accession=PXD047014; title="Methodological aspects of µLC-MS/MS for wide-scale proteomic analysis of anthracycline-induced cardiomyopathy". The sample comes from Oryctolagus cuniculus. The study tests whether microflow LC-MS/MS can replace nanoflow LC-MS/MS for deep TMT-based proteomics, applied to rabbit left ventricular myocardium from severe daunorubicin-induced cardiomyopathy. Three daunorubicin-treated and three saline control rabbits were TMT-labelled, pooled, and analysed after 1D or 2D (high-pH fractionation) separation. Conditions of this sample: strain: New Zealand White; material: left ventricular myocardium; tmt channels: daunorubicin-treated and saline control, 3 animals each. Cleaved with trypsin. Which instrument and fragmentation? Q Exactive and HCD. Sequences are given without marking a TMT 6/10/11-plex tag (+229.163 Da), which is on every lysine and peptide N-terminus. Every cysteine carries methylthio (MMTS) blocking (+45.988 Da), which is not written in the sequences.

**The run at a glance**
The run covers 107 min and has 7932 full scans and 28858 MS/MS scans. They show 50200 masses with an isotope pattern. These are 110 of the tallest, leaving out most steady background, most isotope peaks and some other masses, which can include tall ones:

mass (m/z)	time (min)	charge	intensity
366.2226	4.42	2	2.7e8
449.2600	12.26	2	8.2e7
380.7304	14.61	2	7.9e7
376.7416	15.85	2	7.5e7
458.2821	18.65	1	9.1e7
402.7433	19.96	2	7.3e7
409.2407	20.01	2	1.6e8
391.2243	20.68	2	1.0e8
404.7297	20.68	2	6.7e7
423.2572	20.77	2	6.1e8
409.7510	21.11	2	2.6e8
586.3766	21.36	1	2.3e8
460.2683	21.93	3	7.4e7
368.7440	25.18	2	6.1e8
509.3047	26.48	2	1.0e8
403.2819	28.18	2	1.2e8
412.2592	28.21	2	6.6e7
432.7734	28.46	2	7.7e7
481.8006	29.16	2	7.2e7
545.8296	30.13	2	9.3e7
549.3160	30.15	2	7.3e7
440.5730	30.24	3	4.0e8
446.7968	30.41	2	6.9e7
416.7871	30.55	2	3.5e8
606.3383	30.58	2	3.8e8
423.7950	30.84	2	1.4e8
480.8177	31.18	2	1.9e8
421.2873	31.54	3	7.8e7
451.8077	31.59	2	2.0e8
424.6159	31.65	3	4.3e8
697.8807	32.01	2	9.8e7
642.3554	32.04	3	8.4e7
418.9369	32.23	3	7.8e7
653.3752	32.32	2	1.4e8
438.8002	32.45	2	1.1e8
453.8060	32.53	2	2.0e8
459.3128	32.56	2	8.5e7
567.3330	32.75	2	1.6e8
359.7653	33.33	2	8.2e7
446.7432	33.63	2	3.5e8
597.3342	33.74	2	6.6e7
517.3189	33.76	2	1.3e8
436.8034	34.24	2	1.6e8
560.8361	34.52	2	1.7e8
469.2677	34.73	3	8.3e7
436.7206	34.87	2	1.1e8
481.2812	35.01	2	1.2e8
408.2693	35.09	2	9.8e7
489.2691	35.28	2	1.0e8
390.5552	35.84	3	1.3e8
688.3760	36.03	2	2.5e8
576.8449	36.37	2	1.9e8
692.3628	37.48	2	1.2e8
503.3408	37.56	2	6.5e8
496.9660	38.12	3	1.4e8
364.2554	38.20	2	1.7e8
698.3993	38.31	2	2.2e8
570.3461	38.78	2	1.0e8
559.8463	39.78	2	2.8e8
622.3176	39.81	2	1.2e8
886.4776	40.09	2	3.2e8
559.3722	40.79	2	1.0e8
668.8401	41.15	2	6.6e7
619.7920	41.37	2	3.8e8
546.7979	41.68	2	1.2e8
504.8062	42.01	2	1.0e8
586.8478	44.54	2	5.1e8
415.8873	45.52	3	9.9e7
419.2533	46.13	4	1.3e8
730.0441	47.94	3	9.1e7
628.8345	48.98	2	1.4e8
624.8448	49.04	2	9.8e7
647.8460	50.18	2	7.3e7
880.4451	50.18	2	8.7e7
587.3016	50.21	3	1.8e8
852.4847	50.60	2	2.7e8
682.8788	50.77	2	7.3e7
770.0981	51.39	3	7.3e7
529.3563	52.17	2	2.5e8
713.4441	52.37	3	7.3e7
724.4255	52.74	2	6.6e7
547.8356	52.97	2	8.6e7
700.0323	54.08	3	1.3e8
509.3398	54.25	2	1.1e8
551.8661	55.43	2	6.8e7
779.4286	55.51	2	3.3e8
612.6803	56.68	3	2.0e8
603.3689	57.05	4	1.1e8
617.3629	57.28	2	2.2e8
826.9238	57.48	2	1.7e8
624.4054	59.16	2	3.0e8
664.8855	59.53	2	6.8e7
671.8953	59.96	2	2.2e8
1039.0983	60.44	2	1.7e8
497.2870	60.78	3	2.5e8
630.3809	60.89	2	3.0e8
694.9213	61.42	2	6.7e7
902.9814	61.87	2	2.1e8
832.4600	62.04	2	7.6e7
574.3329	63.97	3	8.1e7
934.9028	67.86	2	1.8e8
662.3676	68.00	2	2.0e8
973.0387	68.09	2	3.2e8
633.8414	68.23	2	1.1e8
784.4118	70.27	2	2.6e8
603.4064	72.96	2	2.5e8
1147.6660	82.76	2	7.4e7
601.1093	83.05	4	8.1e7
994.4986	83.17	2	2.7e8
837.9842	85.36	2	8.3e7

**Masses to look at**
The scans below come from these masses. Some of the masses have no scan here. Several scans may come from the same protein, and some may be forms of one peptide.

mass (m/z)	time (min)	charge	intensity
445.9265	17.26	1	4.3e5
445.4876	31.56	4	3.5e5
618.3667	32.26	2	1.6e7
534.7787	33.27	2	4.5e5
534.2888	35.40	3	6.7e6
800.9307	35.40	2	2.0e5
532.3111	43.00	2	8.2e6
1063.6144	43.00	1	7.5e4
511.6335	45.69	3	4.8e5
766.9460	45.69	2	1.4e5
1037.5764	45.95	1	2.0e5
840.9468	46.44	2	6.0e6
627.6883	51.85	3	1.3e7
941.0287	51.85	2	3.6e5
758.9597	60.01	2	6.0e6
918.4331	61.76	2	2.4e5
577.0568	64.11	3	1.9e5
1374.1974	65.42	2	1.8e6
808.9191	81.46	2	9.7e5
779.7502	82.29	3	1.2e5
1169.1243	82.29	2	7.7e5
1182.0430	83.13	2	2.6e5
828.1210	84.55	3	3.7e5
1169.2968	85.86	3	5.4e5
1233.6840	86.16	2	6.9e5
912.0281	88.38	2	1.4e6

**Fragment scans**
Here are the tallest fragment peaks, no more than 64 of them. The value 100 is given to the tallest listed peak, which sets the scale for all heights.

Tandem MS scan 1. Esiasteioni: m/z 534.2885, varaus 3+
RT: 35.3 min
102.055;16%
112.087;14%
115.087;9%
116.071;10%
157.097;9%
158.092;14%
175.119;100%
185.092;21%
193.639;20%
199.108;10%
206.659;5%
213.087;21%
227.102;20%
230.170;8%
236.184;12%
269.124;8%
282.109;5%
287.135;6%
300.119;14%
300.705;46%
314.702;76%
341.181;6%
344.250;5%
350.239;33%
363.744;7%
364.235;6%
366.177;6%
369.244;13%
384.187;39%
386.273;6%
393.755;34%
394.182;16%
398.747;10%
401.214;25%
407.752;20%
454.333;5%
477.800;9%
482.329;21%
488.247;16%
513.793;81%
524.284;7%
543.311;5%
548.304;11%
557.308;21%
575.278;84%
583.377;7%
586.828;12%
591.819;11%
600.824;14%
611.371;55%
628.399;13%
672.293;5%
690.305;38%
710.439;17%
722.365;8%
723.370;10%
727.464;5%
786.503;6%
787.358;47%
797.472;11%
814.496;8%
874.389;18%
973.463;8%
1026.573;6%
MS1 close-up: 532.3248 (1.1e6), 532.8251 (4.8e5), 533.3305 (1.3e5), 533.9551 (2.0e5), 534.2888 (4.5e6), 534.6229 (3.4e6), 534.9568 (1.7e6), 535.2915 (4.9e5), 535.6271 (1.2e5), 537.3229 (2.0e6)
Match: RLEVSPDSSPER
Estimated probability: 99%
Peak annotations:
- 175.12: y1
- 401.21: y3
- 488.25: y4
- 575.28: y5
- 690.31: y6
- 787.36: y7
- 394.18: y7++
- 874.39: y8
- 973.46: y9
- 386.27: b1
- 193.64: b1++
- 628.40: b3
- 314.70: b3++
- 727.46: b4
- 364.24: b4++
- 814.50: b5
- 407.75: b5++
- 1026.57: b7
- 513.79: b7++
- 557.31: b8++
- 600.82: b9++
- 158.09: y1-NH3
- 287.14: y2-NH3
- 384.19: y3-NH3
- 672.29: y6-H2O
- 482.33: b2-NH3
- 611.37: b3-NH3
- 710.44: b4-NH3
- 797.47: b5-NH3
- 398.75: b5-H2O++
- 548.30: b8-H2O++
- 591.82: b9-H2O++
- 786.50: a5
- 157.10: int(SP-CO)
- 185.09: int(SP)
- 199.11: int(PE-CO)
- 213.09: int(PD)
- 227.10: int(PE)
- 282.11: int(SPD-H2O)
- 300.12: int(SPD)
- 102.06: Imm-E
- 112.09: Imm-R-NH3
- 230.17: intact tag

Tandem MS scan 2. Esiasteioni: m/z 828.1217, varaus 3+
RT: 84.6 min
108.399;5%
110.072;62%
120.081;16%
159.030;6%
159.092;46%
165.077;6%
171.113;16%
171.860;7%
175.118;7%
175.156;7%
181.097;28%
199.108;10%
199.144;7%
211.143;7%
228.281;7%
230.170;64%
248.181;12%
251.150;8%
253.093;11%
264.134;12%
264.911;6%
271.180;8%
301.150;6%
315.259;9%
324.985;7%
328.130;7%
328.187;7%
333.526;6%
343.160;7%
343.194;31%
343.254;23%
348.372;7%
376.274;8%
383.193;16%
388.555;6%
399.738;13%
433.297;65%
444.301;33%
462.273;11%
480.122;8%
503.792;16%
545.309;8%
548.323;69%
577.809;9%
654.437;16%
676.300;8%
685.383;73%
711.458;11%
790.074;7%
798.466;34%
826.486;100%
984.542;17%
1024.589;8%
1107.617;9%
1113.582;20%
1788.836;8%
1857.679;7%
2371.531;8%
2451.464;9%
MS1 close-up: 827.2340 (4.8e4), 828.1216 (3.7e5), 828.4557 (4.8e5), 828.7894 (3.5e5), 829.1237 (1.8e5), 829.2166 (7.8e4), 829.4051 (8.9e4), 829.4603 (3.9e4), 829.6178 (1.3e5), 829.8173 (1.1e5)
Match: LTPIGDPTM[Oxidation]VVEWLHDGK
Estimated probability: 99%
Peak annotations:
- 376.27: y1
- 433.30: y2
- 548.32: y3
- 685.38: y4
- 343.19: y4++
- 798.47: y5
- 399.74: y5++
- 984.54: y6
- 1113.58: y7
- 343.25: b1
- 444.30: b2
- 654.44: b4
- 711.46: b5
- 826.49: b6
- 1024.59: b8
- 1107.62: b9-CH4SO
- 315.26: a1
- 171.11: int(IG)
- 181.10: int(TP-H2O)
- 199.11: int(TP)
- 199.14: int(VV)
- 211.14: int(PI)
- 251.15: int(LH)
- 253.09: int(HD)
- 328.19: int(VVE)
- 383.19: int(PIGD)
- 110.07: Imm-H
- 159.09: Imm-W
- 230.17: intact tag

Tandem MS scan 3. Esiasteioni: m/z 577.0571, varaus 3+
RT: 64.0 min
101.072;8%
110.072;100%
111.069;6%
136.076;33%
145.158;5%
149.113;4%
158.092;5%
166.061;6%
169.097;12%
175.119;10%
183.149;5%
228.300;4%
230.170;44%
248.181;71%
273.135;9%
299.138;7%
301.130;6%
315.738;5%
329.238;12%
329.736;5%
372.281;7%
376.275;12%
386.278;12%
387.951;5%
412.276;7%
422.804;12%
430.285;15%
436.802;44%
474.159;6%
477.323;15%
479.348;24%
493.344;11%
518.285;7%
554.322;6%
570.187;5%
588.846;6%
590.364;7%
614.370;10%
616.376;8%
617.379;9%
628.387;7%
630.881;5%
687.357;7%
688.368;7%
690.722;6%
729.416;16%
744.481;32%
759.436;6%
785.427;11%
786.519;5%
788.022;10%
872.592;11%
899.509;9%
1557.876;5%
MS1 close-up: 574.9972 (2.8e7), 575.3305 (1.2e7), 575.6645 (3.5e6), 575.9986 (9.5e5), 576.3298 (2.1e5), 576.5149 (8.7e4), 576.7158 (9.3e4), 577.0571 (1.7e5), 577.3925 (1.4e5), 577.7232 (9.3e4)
Match: AKLTIPAVTK
Estimated probability: 99%
Peak annotations:
- 376.28: y1
- 477.32: y2
- 744.48: y5
- 329.74: b2++
- 386.28: b3++
- 872.59: b4
- 436.80: b4++
- 493.34: b5++
- 230.17: intact tag

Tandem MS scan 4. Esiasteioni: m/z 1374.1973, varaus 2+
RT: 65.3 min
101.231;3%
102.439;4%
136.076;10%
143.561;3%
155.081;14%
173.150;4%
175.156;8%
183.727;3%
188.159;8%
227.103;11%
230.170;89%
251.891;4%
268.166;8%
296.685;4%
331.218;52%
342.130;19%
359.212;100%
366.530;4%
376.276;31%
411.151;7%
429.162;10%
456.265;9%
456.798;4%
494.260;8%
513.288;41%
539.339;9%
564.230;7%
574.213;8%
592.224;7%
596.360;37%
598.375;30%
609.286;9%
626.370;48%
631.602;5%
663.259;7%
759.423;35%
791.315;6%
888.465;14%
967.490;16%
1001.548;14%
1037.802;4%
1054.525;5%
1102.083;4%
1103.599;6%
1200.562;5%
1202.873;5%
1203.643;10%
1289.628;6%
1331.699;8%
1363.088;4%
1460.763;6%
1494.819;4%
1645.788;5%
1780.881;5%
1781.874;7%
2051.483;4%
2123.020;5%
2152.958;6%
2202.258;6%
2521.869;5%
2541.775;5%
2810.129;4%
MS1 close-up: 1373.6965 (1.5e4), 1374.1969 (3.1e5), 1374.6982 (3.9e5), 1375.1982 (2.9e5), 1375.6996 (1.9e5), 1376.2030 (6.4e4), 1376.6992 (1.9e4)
Match: EPGLPEDSYAQQTTLEYGYK
Estimated probability: 99%
Peak annotations:
- 376.28: y1
- 539.34: y2
- 596.36: y3
- 759.42: y4
- 888.47: y5
- 1001.55: y6
- 1203.64: y8
- 1331.70: y9
- 1780.88: y13
- 359.21: b1
- 456.27: b2
- 513.29: b3
- 626.37: b4
- 967.49: b7
- 1054.53: b8
- 1645.79: b13
- 331.22: a1
- 598.38: a4
- 155.08: int(PG)
- 227.10: int(PE)
- 268.17: int(PGL)
- 342.13: int(PED)
- 429.16: int(PEDS)
- 494.26: int(PGLPE)
- 592.22: int(PEDSY)
- 609.29: int(PGLPED)
- 663.26: int(PEDSYA)
- 136.08: Imm-Y
- 230.17: intact tag
- 1781.87: y13 M+1

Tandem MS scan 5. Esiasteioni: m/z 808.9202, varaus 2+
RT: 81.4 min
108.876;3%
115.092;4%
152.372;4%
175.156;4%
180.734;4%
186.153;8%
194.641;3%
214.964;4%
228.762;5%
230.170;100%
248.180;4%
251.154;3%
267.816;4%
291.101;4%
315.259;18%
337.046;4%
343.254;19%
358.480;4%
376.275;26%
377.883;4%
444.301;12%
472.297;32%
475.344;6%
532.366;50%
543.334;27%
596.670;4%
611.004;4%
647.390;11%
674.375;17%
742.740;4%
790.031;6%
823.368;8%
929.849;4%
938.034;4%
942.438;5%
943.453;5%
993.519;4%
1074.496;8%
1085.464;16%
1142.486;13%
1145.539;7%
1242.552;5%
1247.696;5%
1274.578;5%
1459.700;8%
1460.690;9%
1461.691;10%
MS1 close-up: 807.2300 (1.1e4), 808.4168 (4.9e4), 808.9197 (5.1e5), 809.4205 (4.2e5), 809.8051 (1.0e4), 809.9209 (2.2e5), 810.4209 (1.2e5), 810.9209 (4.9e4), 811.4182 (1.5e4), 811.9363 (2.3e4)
Match: LEAMCFDGVK
Estimated probability: 99%
Peak annotations:
- 376.28: y1
- 475.34: y2
- 532.37: y3
- 647.39: y4
- 943.45: y6
- 1074.50: y7
- 1145.54: y8
- 1274.58: y9
- 343.25: b1
- 472.30: b2
- 543.33: b3
- 674.38: b4
- 823.37: b5
- 1085.46: b7
- 1142.49: b8
- 315.26: a1
- 444.30: a2
- 230.17: intact tag

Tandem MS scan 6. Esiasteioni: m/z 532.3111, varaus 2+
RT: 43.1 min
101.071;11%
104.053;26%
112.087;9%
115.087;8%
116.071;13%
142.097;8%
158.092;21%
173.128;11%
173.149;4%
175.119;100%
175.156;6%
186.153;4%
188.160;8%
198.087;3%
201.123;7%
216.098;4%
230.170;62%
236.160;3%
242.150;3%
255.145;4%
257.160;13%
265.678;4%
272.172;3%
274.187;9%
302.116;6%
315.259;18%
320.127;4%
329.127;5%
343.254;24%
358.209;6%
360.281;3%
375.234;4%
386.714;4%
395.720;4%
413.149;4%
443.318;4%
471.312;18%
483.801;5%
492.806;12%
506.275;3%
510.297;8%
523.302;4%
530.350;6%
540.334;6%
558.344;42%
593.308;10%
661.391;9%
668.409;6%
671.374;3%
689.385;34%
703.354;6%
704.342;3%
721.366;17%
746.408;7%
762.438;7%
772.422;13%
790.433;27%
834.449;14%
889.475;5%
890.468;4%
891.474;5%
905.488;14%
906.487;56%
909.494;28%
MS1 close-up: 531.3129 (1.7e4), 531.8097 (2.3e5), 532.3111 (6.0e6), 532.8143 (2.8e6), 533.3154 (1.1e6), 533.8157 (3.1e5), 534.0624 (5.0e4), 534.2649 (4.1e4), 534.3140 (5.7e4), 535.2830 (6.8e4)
Match: LQSMTVR
Estimated probability: 99%
Peak annotations:
- 175.12: y1
- 274.19: y2
- 375.23: y3
- 506.28: y4
- 593.31: y5
- 721.37: y6
- 343.25: b1
- 471.31: b2
- 558.34: b3
- 689.39: b4
- 790.43: b5
- 158.09: y1-NH3
- 257.16: y2-NH3
- 358.21: y3-NH3
- 703.35: y6-H2O
- 704.34: y6-NH3
- 540.33: b3-H2O
- 671.37: b4-H2O
- 772.42: b5-H2O
- 315.26: a1
- 443.32: a2
- 530.35: a3
- 661.39: a4
- 762.44: a5
- 523.30: precursor-H2O++
- 173.13: int(TV-CO)
- 198.09: int(QS-H2O)
- 201.12: int(TV)
- 216.10: int(QS)
- 302.12: int(SMT-H2O)
- 320.13: int(SMT)
- 101.07: Imm-Q
- 104.05: Imm-M
- 112.09: Imm-R-NH3
- 230.17: intact tag

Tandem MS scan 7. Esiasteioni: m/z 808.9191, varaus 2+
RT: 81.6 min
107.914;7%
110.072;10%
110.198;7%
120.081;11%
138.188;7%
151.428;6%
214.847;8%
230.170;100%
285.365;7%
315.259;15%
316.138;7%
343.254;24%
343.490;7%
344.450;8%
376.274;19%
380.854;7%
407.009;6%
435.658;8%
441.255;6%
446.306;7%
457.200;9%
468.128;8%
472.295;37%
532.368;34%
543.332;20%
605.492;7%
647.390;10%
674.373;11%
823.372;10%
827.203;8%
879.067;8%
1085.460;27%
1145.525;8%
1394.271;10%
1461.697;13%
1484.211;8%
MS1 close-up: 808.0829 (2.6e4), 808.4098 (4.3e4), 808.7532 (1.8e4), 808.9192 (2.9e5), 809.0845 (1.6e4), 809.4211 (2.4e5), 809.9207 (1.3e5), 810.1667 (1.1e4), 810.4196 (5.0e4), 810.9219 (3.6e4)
The same precursor as scan 5 and at about the same time. The peaks in common include that scan's b3, b4, b5, b7, y1, y3, y4 and y8.
Match: LEAMCFDGVK
Estimated probability: 99%
Peak annotations:
- 376.27: y1
- 532.37: y3
- 647.39: y4
- 1145.53: y8
- 343.25: b1
- 472.30: b2
- 543.33: b3
- 674.37: b4
- 823.37: b5
- 1085.46: b7
- 315.26: a1
- 120.08: Imm-F
- 230.17: intact tag

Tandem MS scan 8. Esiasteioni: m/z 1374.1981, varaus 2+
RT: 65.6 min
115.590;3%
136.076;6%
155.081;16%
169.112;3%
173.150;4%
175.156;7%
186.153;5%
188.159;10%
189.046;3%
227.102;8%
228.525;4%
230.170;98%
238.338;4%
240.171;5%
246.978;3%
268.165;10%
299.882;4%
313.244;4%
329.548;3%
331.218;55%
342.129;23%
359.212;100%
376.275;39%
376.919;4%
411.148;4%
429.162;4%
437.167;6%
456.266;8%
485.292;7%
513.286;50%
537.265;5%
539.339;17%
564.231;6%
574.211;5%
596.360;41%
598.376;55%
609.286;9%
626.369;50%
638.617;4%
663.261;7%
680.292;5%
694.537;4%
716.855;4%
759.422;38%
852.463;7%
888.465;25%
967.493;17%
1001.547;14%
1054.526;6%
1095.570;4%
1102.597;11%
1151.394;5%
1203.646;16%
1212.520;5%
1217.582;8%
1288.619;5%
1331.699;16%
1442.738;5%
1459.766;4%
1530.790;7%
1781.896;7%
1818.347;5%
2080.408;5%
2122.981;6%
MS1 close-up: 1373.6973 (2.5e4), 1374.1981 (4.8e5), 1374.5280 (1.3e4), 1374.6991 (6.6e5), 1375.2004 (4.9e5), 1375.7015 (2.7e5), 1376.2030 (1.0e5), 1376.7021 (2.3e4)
Same precursor as scan 4 and at about the same time. Recurring here: scan 4's y1, y2, y3, y4, y5, y6, y8 and y9.
Match: EPGLPEDSYAQQTTLEYGYK
Estimated probability: 99%
Peak annotations:
- 376.28: y1
- 539.34: y2
- 596.36: y3
- 759.42: y4
- 888.47: y5
- 1001.55: y6
- 1102.60: y7
- 1203.65: y8
- 1331.70: y9
- 1459.77: y10
- 1530.79: y11
- 359.21: b1
- 456.27: b2
- 513.29: b3
- 626.37: b4
- 852.46: b6
- 967.49: b7
- 1054.53: b8
- 1217.58: b9
- 1288.62: b10
- 1442.74: y10-NH3
- 331.22: a1
- 485.29: a3
- 598.38: a4
- 155.08: int(PG)
- 227.10: int(PE)
- 268.17: int(PGL)
- 342.13: int(PED)
- 429.16: int(PEDS)
- 437.17: int(DSYA)
- 609.29: int(PGLPED)
- 663.26: int(PEDSYA)
- 136.08: Imm-Y
- 230.17: intact tag

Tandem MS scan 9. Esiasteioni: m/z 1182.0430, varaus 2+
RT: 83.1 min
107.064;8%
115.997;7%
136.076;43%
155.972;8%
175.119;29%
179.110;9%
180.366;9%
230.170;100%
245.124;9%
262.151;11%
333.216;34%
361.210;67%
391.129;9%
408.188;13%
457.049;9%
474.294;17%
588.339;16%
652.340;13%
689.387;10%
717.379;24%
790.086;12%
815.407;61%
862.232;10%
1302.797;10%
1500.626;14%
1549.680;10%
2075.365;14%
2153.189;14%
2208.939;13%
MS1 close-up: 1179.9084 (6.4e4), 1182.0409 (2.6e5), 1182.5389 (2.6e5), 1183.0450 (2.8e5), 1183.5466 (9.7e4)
Match: MINEFGYCSLDYGVAYSR
Estimated probability: 90%
Peak annotations:
- 175.12: y1
- 262.15: y2
- 652.34: y6
- 815.41: y7
- 361.21: b1
- 474.29: b2
- 588.34: b3
- 717.38: b4
- 245.12: y2-NH3
- 408.19: y3-NH3
- 333.22: a1
- 689.39: a4
- 136.08: Imm-Y
- 230.17: intact tag

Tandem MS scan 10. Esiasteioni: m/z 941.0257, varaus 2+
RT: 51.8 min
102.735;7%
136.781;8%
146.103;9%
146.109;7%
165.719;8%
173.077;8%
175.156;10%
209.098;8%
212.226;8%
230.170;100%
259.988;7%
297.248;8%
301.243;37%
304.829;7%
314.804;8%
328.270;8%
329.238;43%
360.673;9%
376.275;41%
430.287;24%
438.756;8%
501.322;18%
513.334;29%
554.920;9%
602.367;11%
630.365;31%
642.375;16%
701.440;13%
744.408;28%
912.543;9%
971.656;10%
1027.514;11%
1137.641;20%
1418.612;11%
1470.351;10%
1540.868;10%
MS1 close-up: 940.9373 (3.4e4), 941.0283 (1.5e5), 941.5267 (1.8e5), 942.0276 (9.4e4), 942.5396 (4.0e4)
Match: VTAENPEGVIEHK
Estimated probability: 99%
Peak annotations:
- 376.28: y1
- 513.33: y2
- 642.38: y3
- 1137.64: y8
- 329.24: b1
- 430.29: b2
- 501.32: b3
- 630.37: b4
- 744.41: b5
- 301.24: a1
- 602.37: a4
- 230.17: intact tag

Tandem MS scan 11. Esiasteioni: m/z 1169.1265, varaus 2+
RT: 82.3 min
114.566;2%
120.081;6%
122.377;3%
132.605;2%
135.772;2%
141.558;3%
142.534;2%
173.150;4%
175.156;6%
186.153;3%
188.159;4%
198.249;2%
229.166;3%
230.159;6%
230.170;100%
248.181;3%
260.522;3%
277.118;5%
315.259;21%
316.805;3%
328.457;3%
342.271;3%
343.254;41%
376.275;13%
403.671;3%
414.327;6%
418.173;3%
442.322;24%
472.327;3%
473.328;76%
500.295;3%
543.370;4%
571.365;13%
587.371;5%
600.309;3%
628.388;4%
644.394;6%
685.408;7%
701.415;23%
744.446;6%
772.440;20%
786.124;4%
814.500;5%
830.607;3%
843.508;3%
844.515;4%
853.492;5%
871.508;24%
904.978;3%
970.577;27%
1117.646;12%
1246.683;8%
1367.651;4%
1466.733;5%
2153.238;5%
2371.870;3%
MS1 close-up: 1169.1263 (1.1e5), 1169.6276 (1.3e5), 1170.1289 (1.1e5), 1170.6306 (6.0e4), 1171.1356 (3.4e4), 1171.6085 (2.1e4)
Match: LVEGGSVVFECQIGGNPK
Estimated probability: 99%
Peak annotations:
- 376.28: y1
- 473.33: y2
- 587.37: y3
- 644.39: y4
- 701.42: y5
- 814.50: y6
- 1466.73: y11
- 343.25: b1
- 442.32: b2
- 571.37: b3
- 628.39: b4
- 685.41: b5
- 772.44: b6
- 871.51: b7
- 970.58: b8
- 1117.65: b9
- 1246.68: b10
- 853.49: b7-H2O
- 315.26: a1
- 414.33: a2
- 543.37: a3
- 744.45: a6
- 843.51: a7
- 277.12: int(FE)
- 120.08: Imm-F
- 230.17: intact tag

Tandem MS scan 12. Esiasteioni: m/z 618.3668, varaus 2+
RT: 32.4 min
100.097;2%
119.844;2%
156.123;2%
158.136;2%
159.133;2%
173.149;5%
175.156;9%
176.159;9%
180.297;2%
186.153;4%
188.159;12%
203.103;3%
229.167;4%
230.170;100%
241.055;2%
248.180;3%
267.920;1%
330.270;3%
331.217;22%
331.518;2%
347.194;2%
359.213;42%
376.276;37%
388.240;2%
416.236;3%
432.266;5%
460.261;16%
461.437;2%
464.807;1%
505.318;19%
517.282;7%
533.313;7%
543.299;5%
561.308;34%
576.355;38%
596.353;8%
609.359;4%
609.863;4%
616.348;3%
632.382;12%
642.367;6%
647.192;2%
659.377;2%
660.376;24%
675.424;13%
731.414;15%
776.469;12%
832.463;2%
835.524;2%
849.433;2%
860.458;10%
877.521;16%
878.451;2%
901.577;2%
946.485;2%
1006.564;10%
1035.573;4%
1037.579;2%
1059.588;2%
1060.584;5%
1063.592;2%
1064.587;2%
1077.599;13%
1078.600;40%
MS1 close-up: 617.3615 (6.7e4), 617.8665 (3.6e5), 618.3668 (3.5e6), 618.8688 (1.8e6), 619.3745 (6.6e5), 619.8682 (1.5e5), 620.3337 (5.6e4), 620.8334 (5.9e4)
Match: ETTVAEK
Estimated probability: 99%
Peak annotations:
- 376.28: y1
- 505.32: y2
- 576.36: y3
- 675.42: y4
- 776.47: y5
- 877.52: y6
- 359.21: b1
- 460.26: b2
- 561.31: b3
- 660.38: b4
- 731.41: b5
- 860.46: b6
- 543.30: b3-H2O
- 642.37: b4-H2O
- 331.22: a1
- 432.27: a2
- 533.31: a3
- 632.38: a4
- 832.46: a6
- 609.36: precursor-H2O++
- 203.10: int(TT)
- 230.17: intact tag
- 609.86: precursor-H2O++ M+1

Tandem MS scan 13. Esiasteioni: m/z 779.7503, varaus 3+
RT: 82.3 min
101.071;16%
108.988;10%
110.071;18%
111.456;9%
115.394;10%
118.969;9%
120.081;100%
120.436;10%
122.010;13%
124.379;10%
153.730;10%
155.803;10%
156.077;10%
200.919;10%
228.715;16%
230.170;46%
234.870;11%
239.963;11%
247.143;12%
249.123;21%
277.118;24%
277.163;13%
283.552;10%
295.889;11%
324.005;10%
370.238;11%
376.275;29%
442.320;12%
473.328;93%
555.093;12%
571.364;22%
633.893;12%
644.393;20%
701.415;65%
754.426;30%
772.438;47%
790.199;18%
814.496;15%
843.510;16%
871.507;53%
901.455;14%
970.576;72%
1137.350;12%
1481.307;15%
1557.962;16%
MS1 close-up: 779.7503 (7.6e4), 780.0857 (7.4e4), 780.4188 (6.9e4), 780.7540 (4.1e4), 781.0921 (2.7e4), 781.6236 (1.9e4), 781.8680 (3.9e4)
The same neutral mass as scan 11, in a different charge state and at about the same time. Shared peaks include scan 11's b6, b7, b8, y1, y2, y4, y5 and y6.
Match: LVEGGSVVFECQIGGNPK
Estimated probability: 99%
Peak annotations:
- 376.28: y1
- 473.33: y2
- 644.39: y4
- 701.42: y5
- 814.50: y6
- 442.32: b2
- 571.36: b3
- 772.44: b6
- 871.51: b7
- 970.58: b8
- 754.43: b6-H2O
- 843.51: a7
- 247.14: int(VF)
- 249.12: int(FE-CO)
- 277.12: int(FE)
- 101.07: Imm-Q
- 120.08: Imm-F
- 230.17: intact tag

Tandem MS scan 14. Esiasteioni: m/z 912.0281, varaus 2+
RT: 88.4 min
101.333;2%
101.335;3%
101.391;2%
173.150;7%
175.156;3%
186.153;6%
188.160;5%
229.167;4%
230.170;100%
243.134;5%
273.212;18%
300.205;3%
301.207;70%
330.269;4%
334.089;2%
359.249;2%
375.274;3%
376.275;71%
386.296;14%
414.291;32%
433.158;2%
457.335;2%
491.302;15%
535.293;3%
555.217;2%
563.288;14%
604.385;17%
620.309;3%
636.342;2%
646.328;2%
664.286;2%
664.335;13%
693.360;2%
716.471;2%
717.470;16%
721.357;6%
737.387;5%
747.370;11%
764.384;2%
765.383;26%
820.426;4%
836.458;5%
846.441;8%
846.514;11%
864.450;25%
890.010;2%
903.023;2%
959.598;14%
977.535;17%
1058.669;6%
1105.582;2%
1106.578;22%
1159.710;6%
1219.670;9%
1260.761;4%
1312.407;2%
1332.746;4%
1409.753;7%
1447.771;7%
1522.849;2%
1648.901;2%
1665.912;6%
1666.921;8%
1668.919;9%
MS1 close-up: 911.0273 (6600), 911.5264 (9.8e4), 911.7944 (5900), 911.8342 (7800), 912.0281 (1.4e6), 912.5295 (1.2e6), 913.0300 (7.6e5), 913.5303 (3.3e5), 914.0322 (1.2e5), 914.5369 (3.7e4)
Match: AICTTVLELLDK
Estimated probability: 99%
Peak annotations:
- 376.28: y1
- 491.30: y2
- 604.39: y3
- 717.47: y4
- 846.51: y5
- 959.60: y6
- 1058.67: y7
- 1159.71: y8
- 1260.76: y9
- 1409.75: y10
- 1522.85: y11
- 301.21: b1
- 414.29: b2
- 563.29: b3
- 664.34: b4
- 765.38: b5
- 864.45: b6
- 977.54: b7
- 1106.58: b8
- 1219.67: b9
- 1332.75: b10
- 1447.77: b11
- 359.25: y1-NH3
- 646.33: b4-H2O
- 747.37: b5-H2O
- 846.44: b6-H2O
- 273.21: a1
- 386.30: a2
- 535.29: a3
- 636.34: a4
- 737.39: a5
- 836.46: a6
- 903.02: precursor-H2O++
- 243.13: int(LE)
- 230.17: intact tag

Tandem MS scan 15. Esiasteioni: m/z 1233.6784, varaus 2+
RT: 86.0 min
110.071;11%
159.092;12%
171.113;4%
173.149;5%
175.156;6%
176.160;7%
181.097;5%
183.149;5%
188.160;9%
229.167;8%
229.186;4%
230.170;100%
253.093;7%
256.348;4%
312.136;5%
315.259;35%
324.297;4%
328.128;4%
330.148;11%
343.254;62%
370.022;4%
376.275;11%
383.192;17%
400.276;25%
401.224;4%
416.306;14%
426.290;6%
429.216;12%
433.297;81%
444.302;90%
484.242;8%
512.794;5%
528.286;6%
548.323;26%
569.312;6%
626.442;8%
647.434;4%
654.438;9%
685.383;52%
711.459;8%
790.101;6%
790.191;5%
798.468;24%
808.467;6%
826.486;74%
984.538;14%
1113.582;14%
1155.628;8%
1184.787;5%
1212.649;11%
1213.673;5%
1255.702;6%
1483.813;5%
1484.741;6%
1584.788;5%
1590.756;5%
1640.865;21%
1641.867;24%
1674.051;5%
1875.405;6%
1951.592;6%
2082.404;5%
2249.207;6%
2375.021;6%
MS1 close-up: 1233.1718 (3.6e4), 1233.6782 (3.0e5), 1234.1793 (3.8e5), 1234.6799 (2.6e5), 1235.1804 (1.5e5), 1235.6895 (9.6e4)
Relative to scan 2, this peptide measures about 16.00 Da lighter. Shared peaks include that scan's b6, y1, y2, y3, y4, y5, y6 and y7.
Match: LTPIGDPTMVVEWLHDGK
Estimated probability: 99%
Peak annotations:
- 376.28: y1
- 433.30: y2
- 548.32: y3
- 685.38: y4
- 798.47: y5
- 984.54: y6
- 1113.58: y7
- 1212.65: y8
- 1640.87: y12
- 343.25: b1
- 444.30: b2
- 654.44: b4
- 711.46: b5
- 826.49: b6
- 1155.63: b9
- 426.29: b2-H2O
- 315.26: a1
- 416.31: a2
- 626.44: a4
- 171.11: int(IG)
- 253.09: int(HD)
- 312.14: int(PTM-H2O)
- 330.15: int(PTM)
- 383.19: int(PIGD)
- 429.22: int(EWL)
- 528.29: int(PTMVV)
- 110.07: Imm-H
- 159.09: Imm-W
- 230.17: intact tag
- 1641.87: y12 M+1

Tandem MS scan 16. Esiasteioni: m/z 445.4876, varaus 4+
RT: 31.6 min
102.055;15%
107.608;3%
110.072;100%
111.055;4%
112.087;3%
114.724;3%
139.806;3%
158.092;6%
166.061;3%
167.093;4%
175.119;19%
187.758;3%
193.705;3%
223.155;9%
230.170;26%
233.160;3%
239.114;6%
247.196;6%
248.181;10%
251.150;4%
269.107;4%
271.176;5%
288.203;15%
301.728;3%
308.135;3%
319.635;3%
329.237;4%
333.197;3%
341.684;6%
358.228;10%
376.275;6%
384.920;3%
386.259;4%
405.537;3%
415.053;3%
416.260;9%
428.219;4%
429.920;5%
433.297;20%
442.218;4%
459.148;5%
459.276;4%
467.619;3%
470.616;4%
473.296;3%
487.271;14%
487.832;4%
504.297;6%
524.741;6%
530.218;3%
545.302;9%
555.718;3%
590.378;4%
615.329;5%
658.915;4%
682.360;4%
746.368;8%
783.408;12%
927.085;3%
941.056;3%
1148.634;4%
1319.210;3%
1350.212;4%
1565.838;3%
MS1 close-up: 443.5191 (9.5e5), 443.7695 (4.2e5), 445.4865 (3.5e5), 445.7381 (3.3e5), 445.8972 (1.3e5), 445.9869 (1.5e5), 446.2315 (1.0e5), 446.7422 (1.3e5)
Match: QEQMHITHEQLR
Estimated probability: 99%
Peak annotations:
- 175.12: y1
- 288.20: y2
- 416.26: y3
- 545.30: y4
- 682.36: y5
- 341.68: y5++
- 783.41: y6
- 358.23: b1
- 487.27: b2
- 615.33: b3
- 746.37: b4
- 442.22: b5++
- 158.09: y1-NH3
- 271.18: y2-NH3
- 459.28: a2
- 223.16: int(HI-CO)
- 239.11: int(TH)
- 251.15: int(HI)
- 269.11: int(MH)
- 102.06: Imm-E
- 110.07: Imm-H
- 112.09: Imm-R-NH3
- 230.17: intact tag

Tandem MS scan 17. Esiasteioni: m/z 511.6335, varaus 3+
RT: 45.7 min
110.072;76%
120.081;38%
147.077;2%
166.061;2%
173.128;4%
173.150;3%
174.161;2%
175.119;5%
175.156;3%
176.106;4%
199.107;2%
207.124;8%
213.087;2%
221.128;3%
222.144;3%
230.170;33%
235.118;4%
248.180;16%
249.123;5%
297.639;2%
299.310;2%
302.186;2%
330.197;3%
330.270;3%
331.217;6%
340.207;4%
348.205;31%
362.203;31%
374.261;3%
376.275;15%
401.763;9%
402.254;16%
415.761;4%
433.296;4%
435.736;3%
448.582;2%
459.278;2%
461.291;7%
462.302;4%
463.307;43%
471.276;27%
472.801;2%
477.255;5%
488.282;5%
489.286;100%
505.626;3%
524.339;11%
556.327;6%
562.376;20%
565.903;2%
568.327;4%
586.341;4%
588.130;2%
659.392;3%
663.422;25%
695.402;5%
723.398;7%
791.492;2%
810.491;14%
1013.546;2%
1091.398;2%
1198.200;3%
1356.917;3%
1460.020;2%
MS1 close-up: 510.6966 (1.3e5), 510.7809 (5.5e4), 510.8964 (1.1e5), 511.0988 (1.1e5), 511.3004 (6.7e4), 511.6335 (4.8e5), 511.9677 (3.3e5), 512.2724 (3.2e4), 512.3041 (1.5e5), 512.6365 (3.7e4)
Match: TASPHFTVSK
Estimated probability: 99%
Peak annotations:
- 376.28: y1
- 463.31: y2
- 562.38: y3
- 663.42: y4
- 810.49: y5
- 331.22: b1
- 402.25: b2
- 489.29: b3
- 586.34: b4
- 723.40: b5
- 362.20: b5++
- 435.74: b6++
- 471.28: b3-H2O
- 568.33: b4-H2O
- 477.26: b7-H2O++
- 374.26: a2
- 461.29: a3
- 695.40: a5
- 505.63: precursor-H2O+++
- 207.12: int(PH-CO)
- 221.13: int(FT-CO)
- 235.12: int(PH)
- 249.12: int(FT)
- 110.07: Imm-H
- 120.08: Imm-F
- 230.17: intact tag

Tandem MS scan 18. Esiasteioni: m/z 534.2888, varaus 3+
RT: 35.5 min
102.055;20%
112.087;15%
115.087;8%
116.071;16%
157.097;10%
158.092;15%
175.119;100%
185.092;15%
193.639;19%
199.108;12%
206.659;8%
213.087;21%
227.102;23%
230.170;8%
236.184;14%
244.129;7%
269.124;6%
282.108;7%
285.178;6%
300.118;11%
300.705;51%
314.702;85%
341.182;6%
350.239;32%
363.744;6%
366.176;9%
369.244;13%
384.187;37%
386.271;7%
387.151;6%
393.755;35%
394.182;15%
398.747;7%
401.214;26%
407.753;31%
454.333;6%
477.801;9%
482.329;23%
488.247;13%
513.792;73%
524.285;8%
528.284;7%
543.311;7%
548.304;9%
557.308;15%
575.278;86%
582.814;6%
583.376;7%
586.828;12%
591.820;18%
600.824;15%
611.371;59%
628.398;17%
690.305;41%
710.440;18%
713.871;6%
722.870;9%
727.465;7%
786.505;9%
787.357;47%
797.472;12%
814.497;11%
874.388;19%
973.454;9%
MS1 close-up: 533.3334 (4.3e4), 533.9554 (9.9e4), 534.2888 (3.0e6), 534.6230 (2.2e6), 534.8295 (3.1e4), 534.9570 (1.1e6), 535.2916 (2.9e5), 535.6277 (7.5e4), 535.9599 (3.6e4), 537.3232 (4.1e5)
The same precursor as scan 1 and at about the same time. Shared peaks include that scan's y3, y4, y5, y6, y7, y7++, y8 and y9.
Match: RLEVSPDSSPER
Estimated probability: 99%
Peak annotations:
- 175.12: y1
- 401.21: y3
- 488.25: y4
- 575.28: y5
- 690.31: y6
- 787.36: y7
- 394.18: y7++
- 874.39: y8
- 973.45: y9
- 386.27: b1
- 193.64: b1++
- 628.40: b3
- 314.70: b3++
- 727.47: b4
- 814.50: b5
- 407.75: b5++
- 513.79: b7++
- 557.31: b8++
- 600.82: b9++
- 713.87: b11++
- 158.09: y1-NH3
- 384.19: y3-NH3
- 482.33: b2-NH3
- 611.37: b3-NH3
- 710.44: b4-NH3
- 797.47: b5-NH3
- 398.75: b5-H2O++
- 548.30: b8-H2O++
- 591.82: b9-H2O++
- 786.51: a5
- 528.28: precursor-H2O+++
- 157.10: int(SP-CO)
- 185.09: int(SP)
- 199.11: int(PE-CO)
- 213.09: int(PD)
- 227.10: int(PE)
- 282.11: int(SPD-H2O)
- 300.12: int(SPD)
- 387.15: int(SPDS)
- 102.06: Imm-E
- 112.09: Imm-R-NH3
- 230.17: intact tag

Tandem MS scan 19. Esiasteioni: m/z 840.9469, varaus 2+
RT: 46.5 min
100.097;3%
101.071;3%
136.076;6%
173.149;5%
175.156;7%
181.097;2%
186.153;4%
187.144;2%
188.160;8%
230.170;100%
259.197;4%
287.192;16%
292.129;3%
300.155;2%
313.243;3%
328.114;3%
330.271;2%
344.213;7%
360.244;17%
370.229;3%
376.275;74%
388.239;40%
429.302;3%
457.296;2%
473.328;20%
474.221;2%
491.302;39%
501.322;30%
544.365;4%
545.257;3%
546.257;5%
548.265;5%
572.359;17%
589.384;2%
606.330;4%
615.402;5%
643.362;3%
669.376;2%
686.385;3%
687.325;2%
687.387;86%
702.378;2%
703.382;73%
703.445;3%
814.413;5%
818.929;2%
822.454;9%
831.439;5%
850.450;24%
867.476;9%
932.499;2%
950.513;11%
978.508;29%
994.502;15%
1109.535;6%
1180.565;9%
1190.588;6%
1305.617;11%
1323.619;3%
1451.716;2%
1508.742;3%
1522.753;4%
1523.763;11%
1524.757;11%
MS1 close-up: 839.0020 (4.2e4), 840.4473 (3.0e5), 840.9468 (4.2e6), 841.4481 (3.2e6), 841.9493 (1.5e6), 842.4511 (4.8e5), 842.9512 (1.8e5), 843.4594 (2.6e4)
Match: GTIADYQPDDK
Estimated probability: 99%
Peak annotations:
- 376.28: y1
- 491.30: y2
- 606.33: y3
- 703.38: y4
- 831.44: y5
- 994.50: y6
- 1109.54: y7
- 1180.57: y8
- 287.19: b1
- 388.24: b2
- 501.32: b3
- 572.36: b4
- 687.39: b5
- 850.45: b6
- 978.51: b7
- 1190.59: b9
- 1305.62: b10
- 814.41: y5-NH3
- 370.23: b2-H2O
- 669.38: b5-H2O
- 259.20: a1
- 360.24: a2
- 473.33: a3
- 544.37: a4
- 822.45: a6
- 950.51: a7
- 292.13: int(YQ)
- 300.16: int(IAD)
- 328.11: int(PDD)
- 101.07: Imm-Q
- 136.08: Imm-Y
- 230.17: intact tag

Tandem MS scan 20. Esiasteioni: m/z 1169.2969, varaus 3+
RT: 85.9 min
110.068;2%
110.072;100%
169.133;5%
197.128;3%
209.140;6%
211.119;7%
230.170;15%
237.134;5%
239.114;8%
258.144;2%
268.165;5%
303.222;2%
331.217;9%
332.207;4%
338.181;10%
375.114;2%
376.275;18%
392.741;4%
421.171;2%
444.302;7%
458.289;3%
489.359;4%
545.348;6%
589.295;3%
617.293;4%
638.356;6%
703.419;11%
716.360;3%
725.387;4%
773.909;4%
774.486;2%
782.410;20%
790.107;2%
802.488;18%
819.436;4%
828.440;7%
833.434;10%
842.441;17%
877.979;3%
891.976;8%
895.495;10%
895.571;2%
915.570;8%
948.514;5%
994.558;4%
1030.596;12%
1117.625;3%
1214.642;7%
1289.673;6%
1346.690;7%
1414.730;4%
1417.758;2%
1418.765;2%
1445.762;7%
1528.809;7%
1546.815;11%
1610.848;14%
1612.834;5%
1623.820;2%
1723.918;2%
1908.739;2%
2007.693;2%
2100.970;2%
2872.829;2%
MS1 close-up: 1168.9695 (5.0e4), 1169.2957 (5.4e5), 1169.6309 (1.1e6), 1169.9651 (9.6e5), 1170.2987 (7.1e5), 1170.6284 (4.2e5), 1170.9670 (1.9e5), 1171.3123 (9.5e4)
Match: TLTGTVIDSGDGVTHVIPVAEGYVIGSCIK
Estimated probability: 99%
Peak annotations:
- 376.28: y1
- 489.36: y2
- 638.36: y3
- 725.39: y4
- 782.41: y5
- 895.50: y6
- 994.56: y7
- 1214.64: y9
- 1414.73: y11
- 1610.85: y13
- 1723.92: y14
- 331.22: b1
- 444.30: b2
- 545.35: b3
- 703.42: b5
- 802.49: b6
- 915.57: b7
- 1030.60: b8
- 1117.63: b9
- 1289.67: b11
- 1346.69: b12
- 1445.76: b13
- 1546.82: b14
- 842.44: b15++
- 891.98: b16++
- 948.51: b17++
- 1528.81: b14-H2O
- 833.43: b15-H2O++
- 303.22: a1
- 774.49: a6
- 169.13: int(PV-CO)
- 197.13: int(PV)
- 209.14: int(HV-CO)
- 211.12: int(TH-CO)
- 237.13: int(HV)
- 239.11: int(TH)
- 258.14: int(GTV)
- 268.17: int(PVA)
- 338.18: int(VTH)
- 375.11: int(DSGD)
- 421.17: int(AEGY)
- 617.29: int(PVAEGY)
- 110.07: Imm-H
- 230.17: intact tag

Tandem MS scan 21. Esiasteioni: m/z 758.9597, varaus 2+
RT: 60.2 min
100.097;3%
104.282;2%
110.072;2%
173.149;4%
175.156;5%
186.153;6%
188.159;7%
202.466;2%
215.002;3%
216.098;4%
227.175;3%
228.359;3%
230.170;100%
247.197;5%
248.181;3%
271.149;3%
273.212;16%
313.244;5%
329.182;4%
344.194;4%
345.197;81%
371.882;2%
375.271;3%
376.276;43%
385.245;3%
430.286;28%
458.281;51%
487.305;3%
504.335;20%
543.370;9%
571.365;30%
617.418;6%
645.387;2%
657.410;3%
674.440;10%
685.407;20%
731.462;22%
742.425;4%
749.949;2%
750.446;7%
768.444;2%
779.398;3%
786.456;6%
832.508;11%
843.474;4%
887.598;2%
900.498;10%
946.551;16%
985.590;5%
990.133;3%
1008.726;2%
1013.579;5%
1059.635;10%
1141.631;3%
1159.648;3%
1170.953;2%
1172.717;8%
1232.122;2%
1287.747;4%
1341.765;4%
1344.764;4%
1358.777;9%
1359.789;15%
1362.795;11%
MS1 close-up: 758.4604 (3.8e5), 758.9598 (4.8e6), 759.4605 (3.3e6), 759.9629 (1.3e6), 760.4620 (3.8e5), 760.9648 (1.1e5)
Match: DLLNTGGLQK
Estimated probability: 99%
Peak annotations:
- 376.28: y1
- 504.34: y2
- 617.42: y3
- 674.44: y4
- 731.46: y5
- 832.51: y6
- 946.55: y7
- 1059.64: y8
- 1172.72: y9
- 345.20: b1
- 458.28: b2
- 571.37: b3
- 685.41: b4
- 786.46: b5
- 843.47: b6
- 900.50: b7
- 1013.58: b8
- 1141.63: b9
- 487.31: y2-NH3
- 657.41: y4-NH3
- 768.44: b5-H2O
- 430.29: a2
- 543.37: a3
- 985.59: a8
- 749.95: precursor-H2O++
- 750.45: precursor-NH3++
- 216.10: int(NT)
- 227.18: int(LL)
- 329.18: int(LNT)
- 230.17: intact tag

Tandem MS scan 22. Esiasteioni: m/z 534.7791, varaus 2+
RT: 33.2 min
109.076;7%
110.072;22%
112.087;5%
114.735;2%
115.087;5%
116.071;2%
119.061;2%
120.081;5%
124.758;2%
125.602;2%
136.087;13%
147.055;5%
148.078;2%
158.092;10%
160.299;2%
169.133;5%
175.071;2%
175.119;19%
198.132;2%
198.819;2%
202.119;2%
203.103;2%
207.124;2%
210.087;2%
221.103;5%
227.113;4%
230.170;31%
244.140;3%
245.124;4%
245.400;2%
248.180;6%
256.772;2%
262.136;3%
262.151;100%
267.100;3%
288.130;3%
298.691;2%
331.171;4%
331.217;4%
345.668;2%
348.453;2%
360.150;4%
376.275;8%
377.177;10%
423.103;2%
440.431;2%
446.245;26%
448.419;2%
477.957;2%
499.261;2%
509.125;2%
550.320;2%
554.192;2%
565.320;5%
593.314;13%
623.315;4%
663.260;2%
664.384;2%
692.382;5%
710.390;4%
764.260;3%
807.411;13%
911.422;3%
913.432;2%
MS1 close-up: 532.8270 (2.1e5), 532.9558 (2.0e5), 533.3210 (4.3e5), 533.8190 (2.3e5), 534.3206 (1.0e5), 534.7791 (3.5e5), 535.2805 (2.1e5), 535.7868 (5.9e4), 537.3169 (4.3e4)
Match: TDFVN[Deamidated]SR
Estimated probability: 99%
Peak annotations:
- 175.12: y1
- 262.15: y2
- 377.18: y3
- 623.32: y5
- 331.22: b1
- 446.25: b2
- 593.31: b3
- 692.38: b4
- 807.41: b5
- 158.09: y1-NH3
- 244.14: y2-H2O
- 245.12: y2-NH3
- 360.15: y3-NH3
- 565.32: a3
- 664.38: a4
- 112.09: Imm-R-NH3
- 120.08: Imm-F
- 230.17: intact tag

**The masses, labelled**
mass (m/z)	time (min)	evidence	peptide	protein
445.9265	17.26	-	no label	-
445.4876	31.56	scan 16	QEQMHITHEQLR	titin
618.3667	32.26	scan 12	ETTVAEK	titin
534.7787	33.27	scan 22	TDFVN[Deamidated]SR	PKP2
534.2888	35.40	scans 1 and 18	RLEVSPDSSPER	PKP2
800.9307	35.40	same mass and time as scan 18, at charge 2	RLEVSPDSSPER	PKP2
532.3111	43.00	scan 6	LQSMTVR	titin
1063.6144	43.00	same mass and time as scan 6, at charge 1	LQSMTVR	titin
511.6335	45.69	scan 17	TASPHFTVSK	titin
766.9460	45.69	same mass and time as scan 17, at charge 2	TASPHFTVSK	titin
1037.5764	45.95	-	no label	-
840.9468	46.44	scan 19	GTIADYQPDDK	PKP2
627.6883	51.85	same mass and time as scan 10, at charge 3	VTAENPEGVIEHK	titin
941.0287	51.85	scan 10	VTAENPEGVIEHK	titin
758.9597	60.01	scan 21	DLLNTGGLQK	PKP2
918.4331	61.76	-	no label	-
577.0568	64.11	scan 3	AKLTIPAVTK	titin
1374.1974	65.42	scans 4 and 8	EPGLPEDSYAQQTTLEYGYK	titin
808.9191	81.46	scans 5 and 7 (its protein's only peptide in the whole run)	LEAMCFDGVK	Eukaryotic translation initiation factor 4C (G1SYS4) (rests on one peptide)
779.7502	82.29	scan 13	LVEGGSVVFECQIGGNPK	titin
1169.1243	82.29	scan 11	LVEGGSVVFECQIGGNPK	titin
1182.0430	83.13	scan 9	MINEFGYCSLDYGVAYSR	titin
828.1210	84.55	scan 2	LTPIGDPTM[Oxidation]VVEWLHDGK	titin
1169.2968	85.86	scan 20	TLTGTVIDSGDGVTHVIPVAEGYVIGSCIK	ACTR3
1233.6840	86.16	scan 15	LTPIGDPTMVVEWLHDGK	titin
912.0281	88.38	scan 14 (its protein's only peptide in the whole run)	AICTTVLELLDK	YWHAQ (rests on one peptide)

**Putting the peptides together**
- Scans 1, 18, 19, 21 and 22: 4 peptides of Plakophilin-2 (PKP2, A0A5F9CBV1). These scans cover residues 103-114, 484-494, 704-713 and 757-763 of its 773 residues.
- Scans 2, 3, 4, 6, 8, 9, 10, 11, 12, 13, 15, 16 and 17: 10 peptides of Titin (titin, O97791). These scans cover residues 63-72, 110-116, 505-516, 677-696, 769-778, 999-1005, 1050-1067, 1673-1690, 1700-1717 and 1859-1871 of its 2000 residues.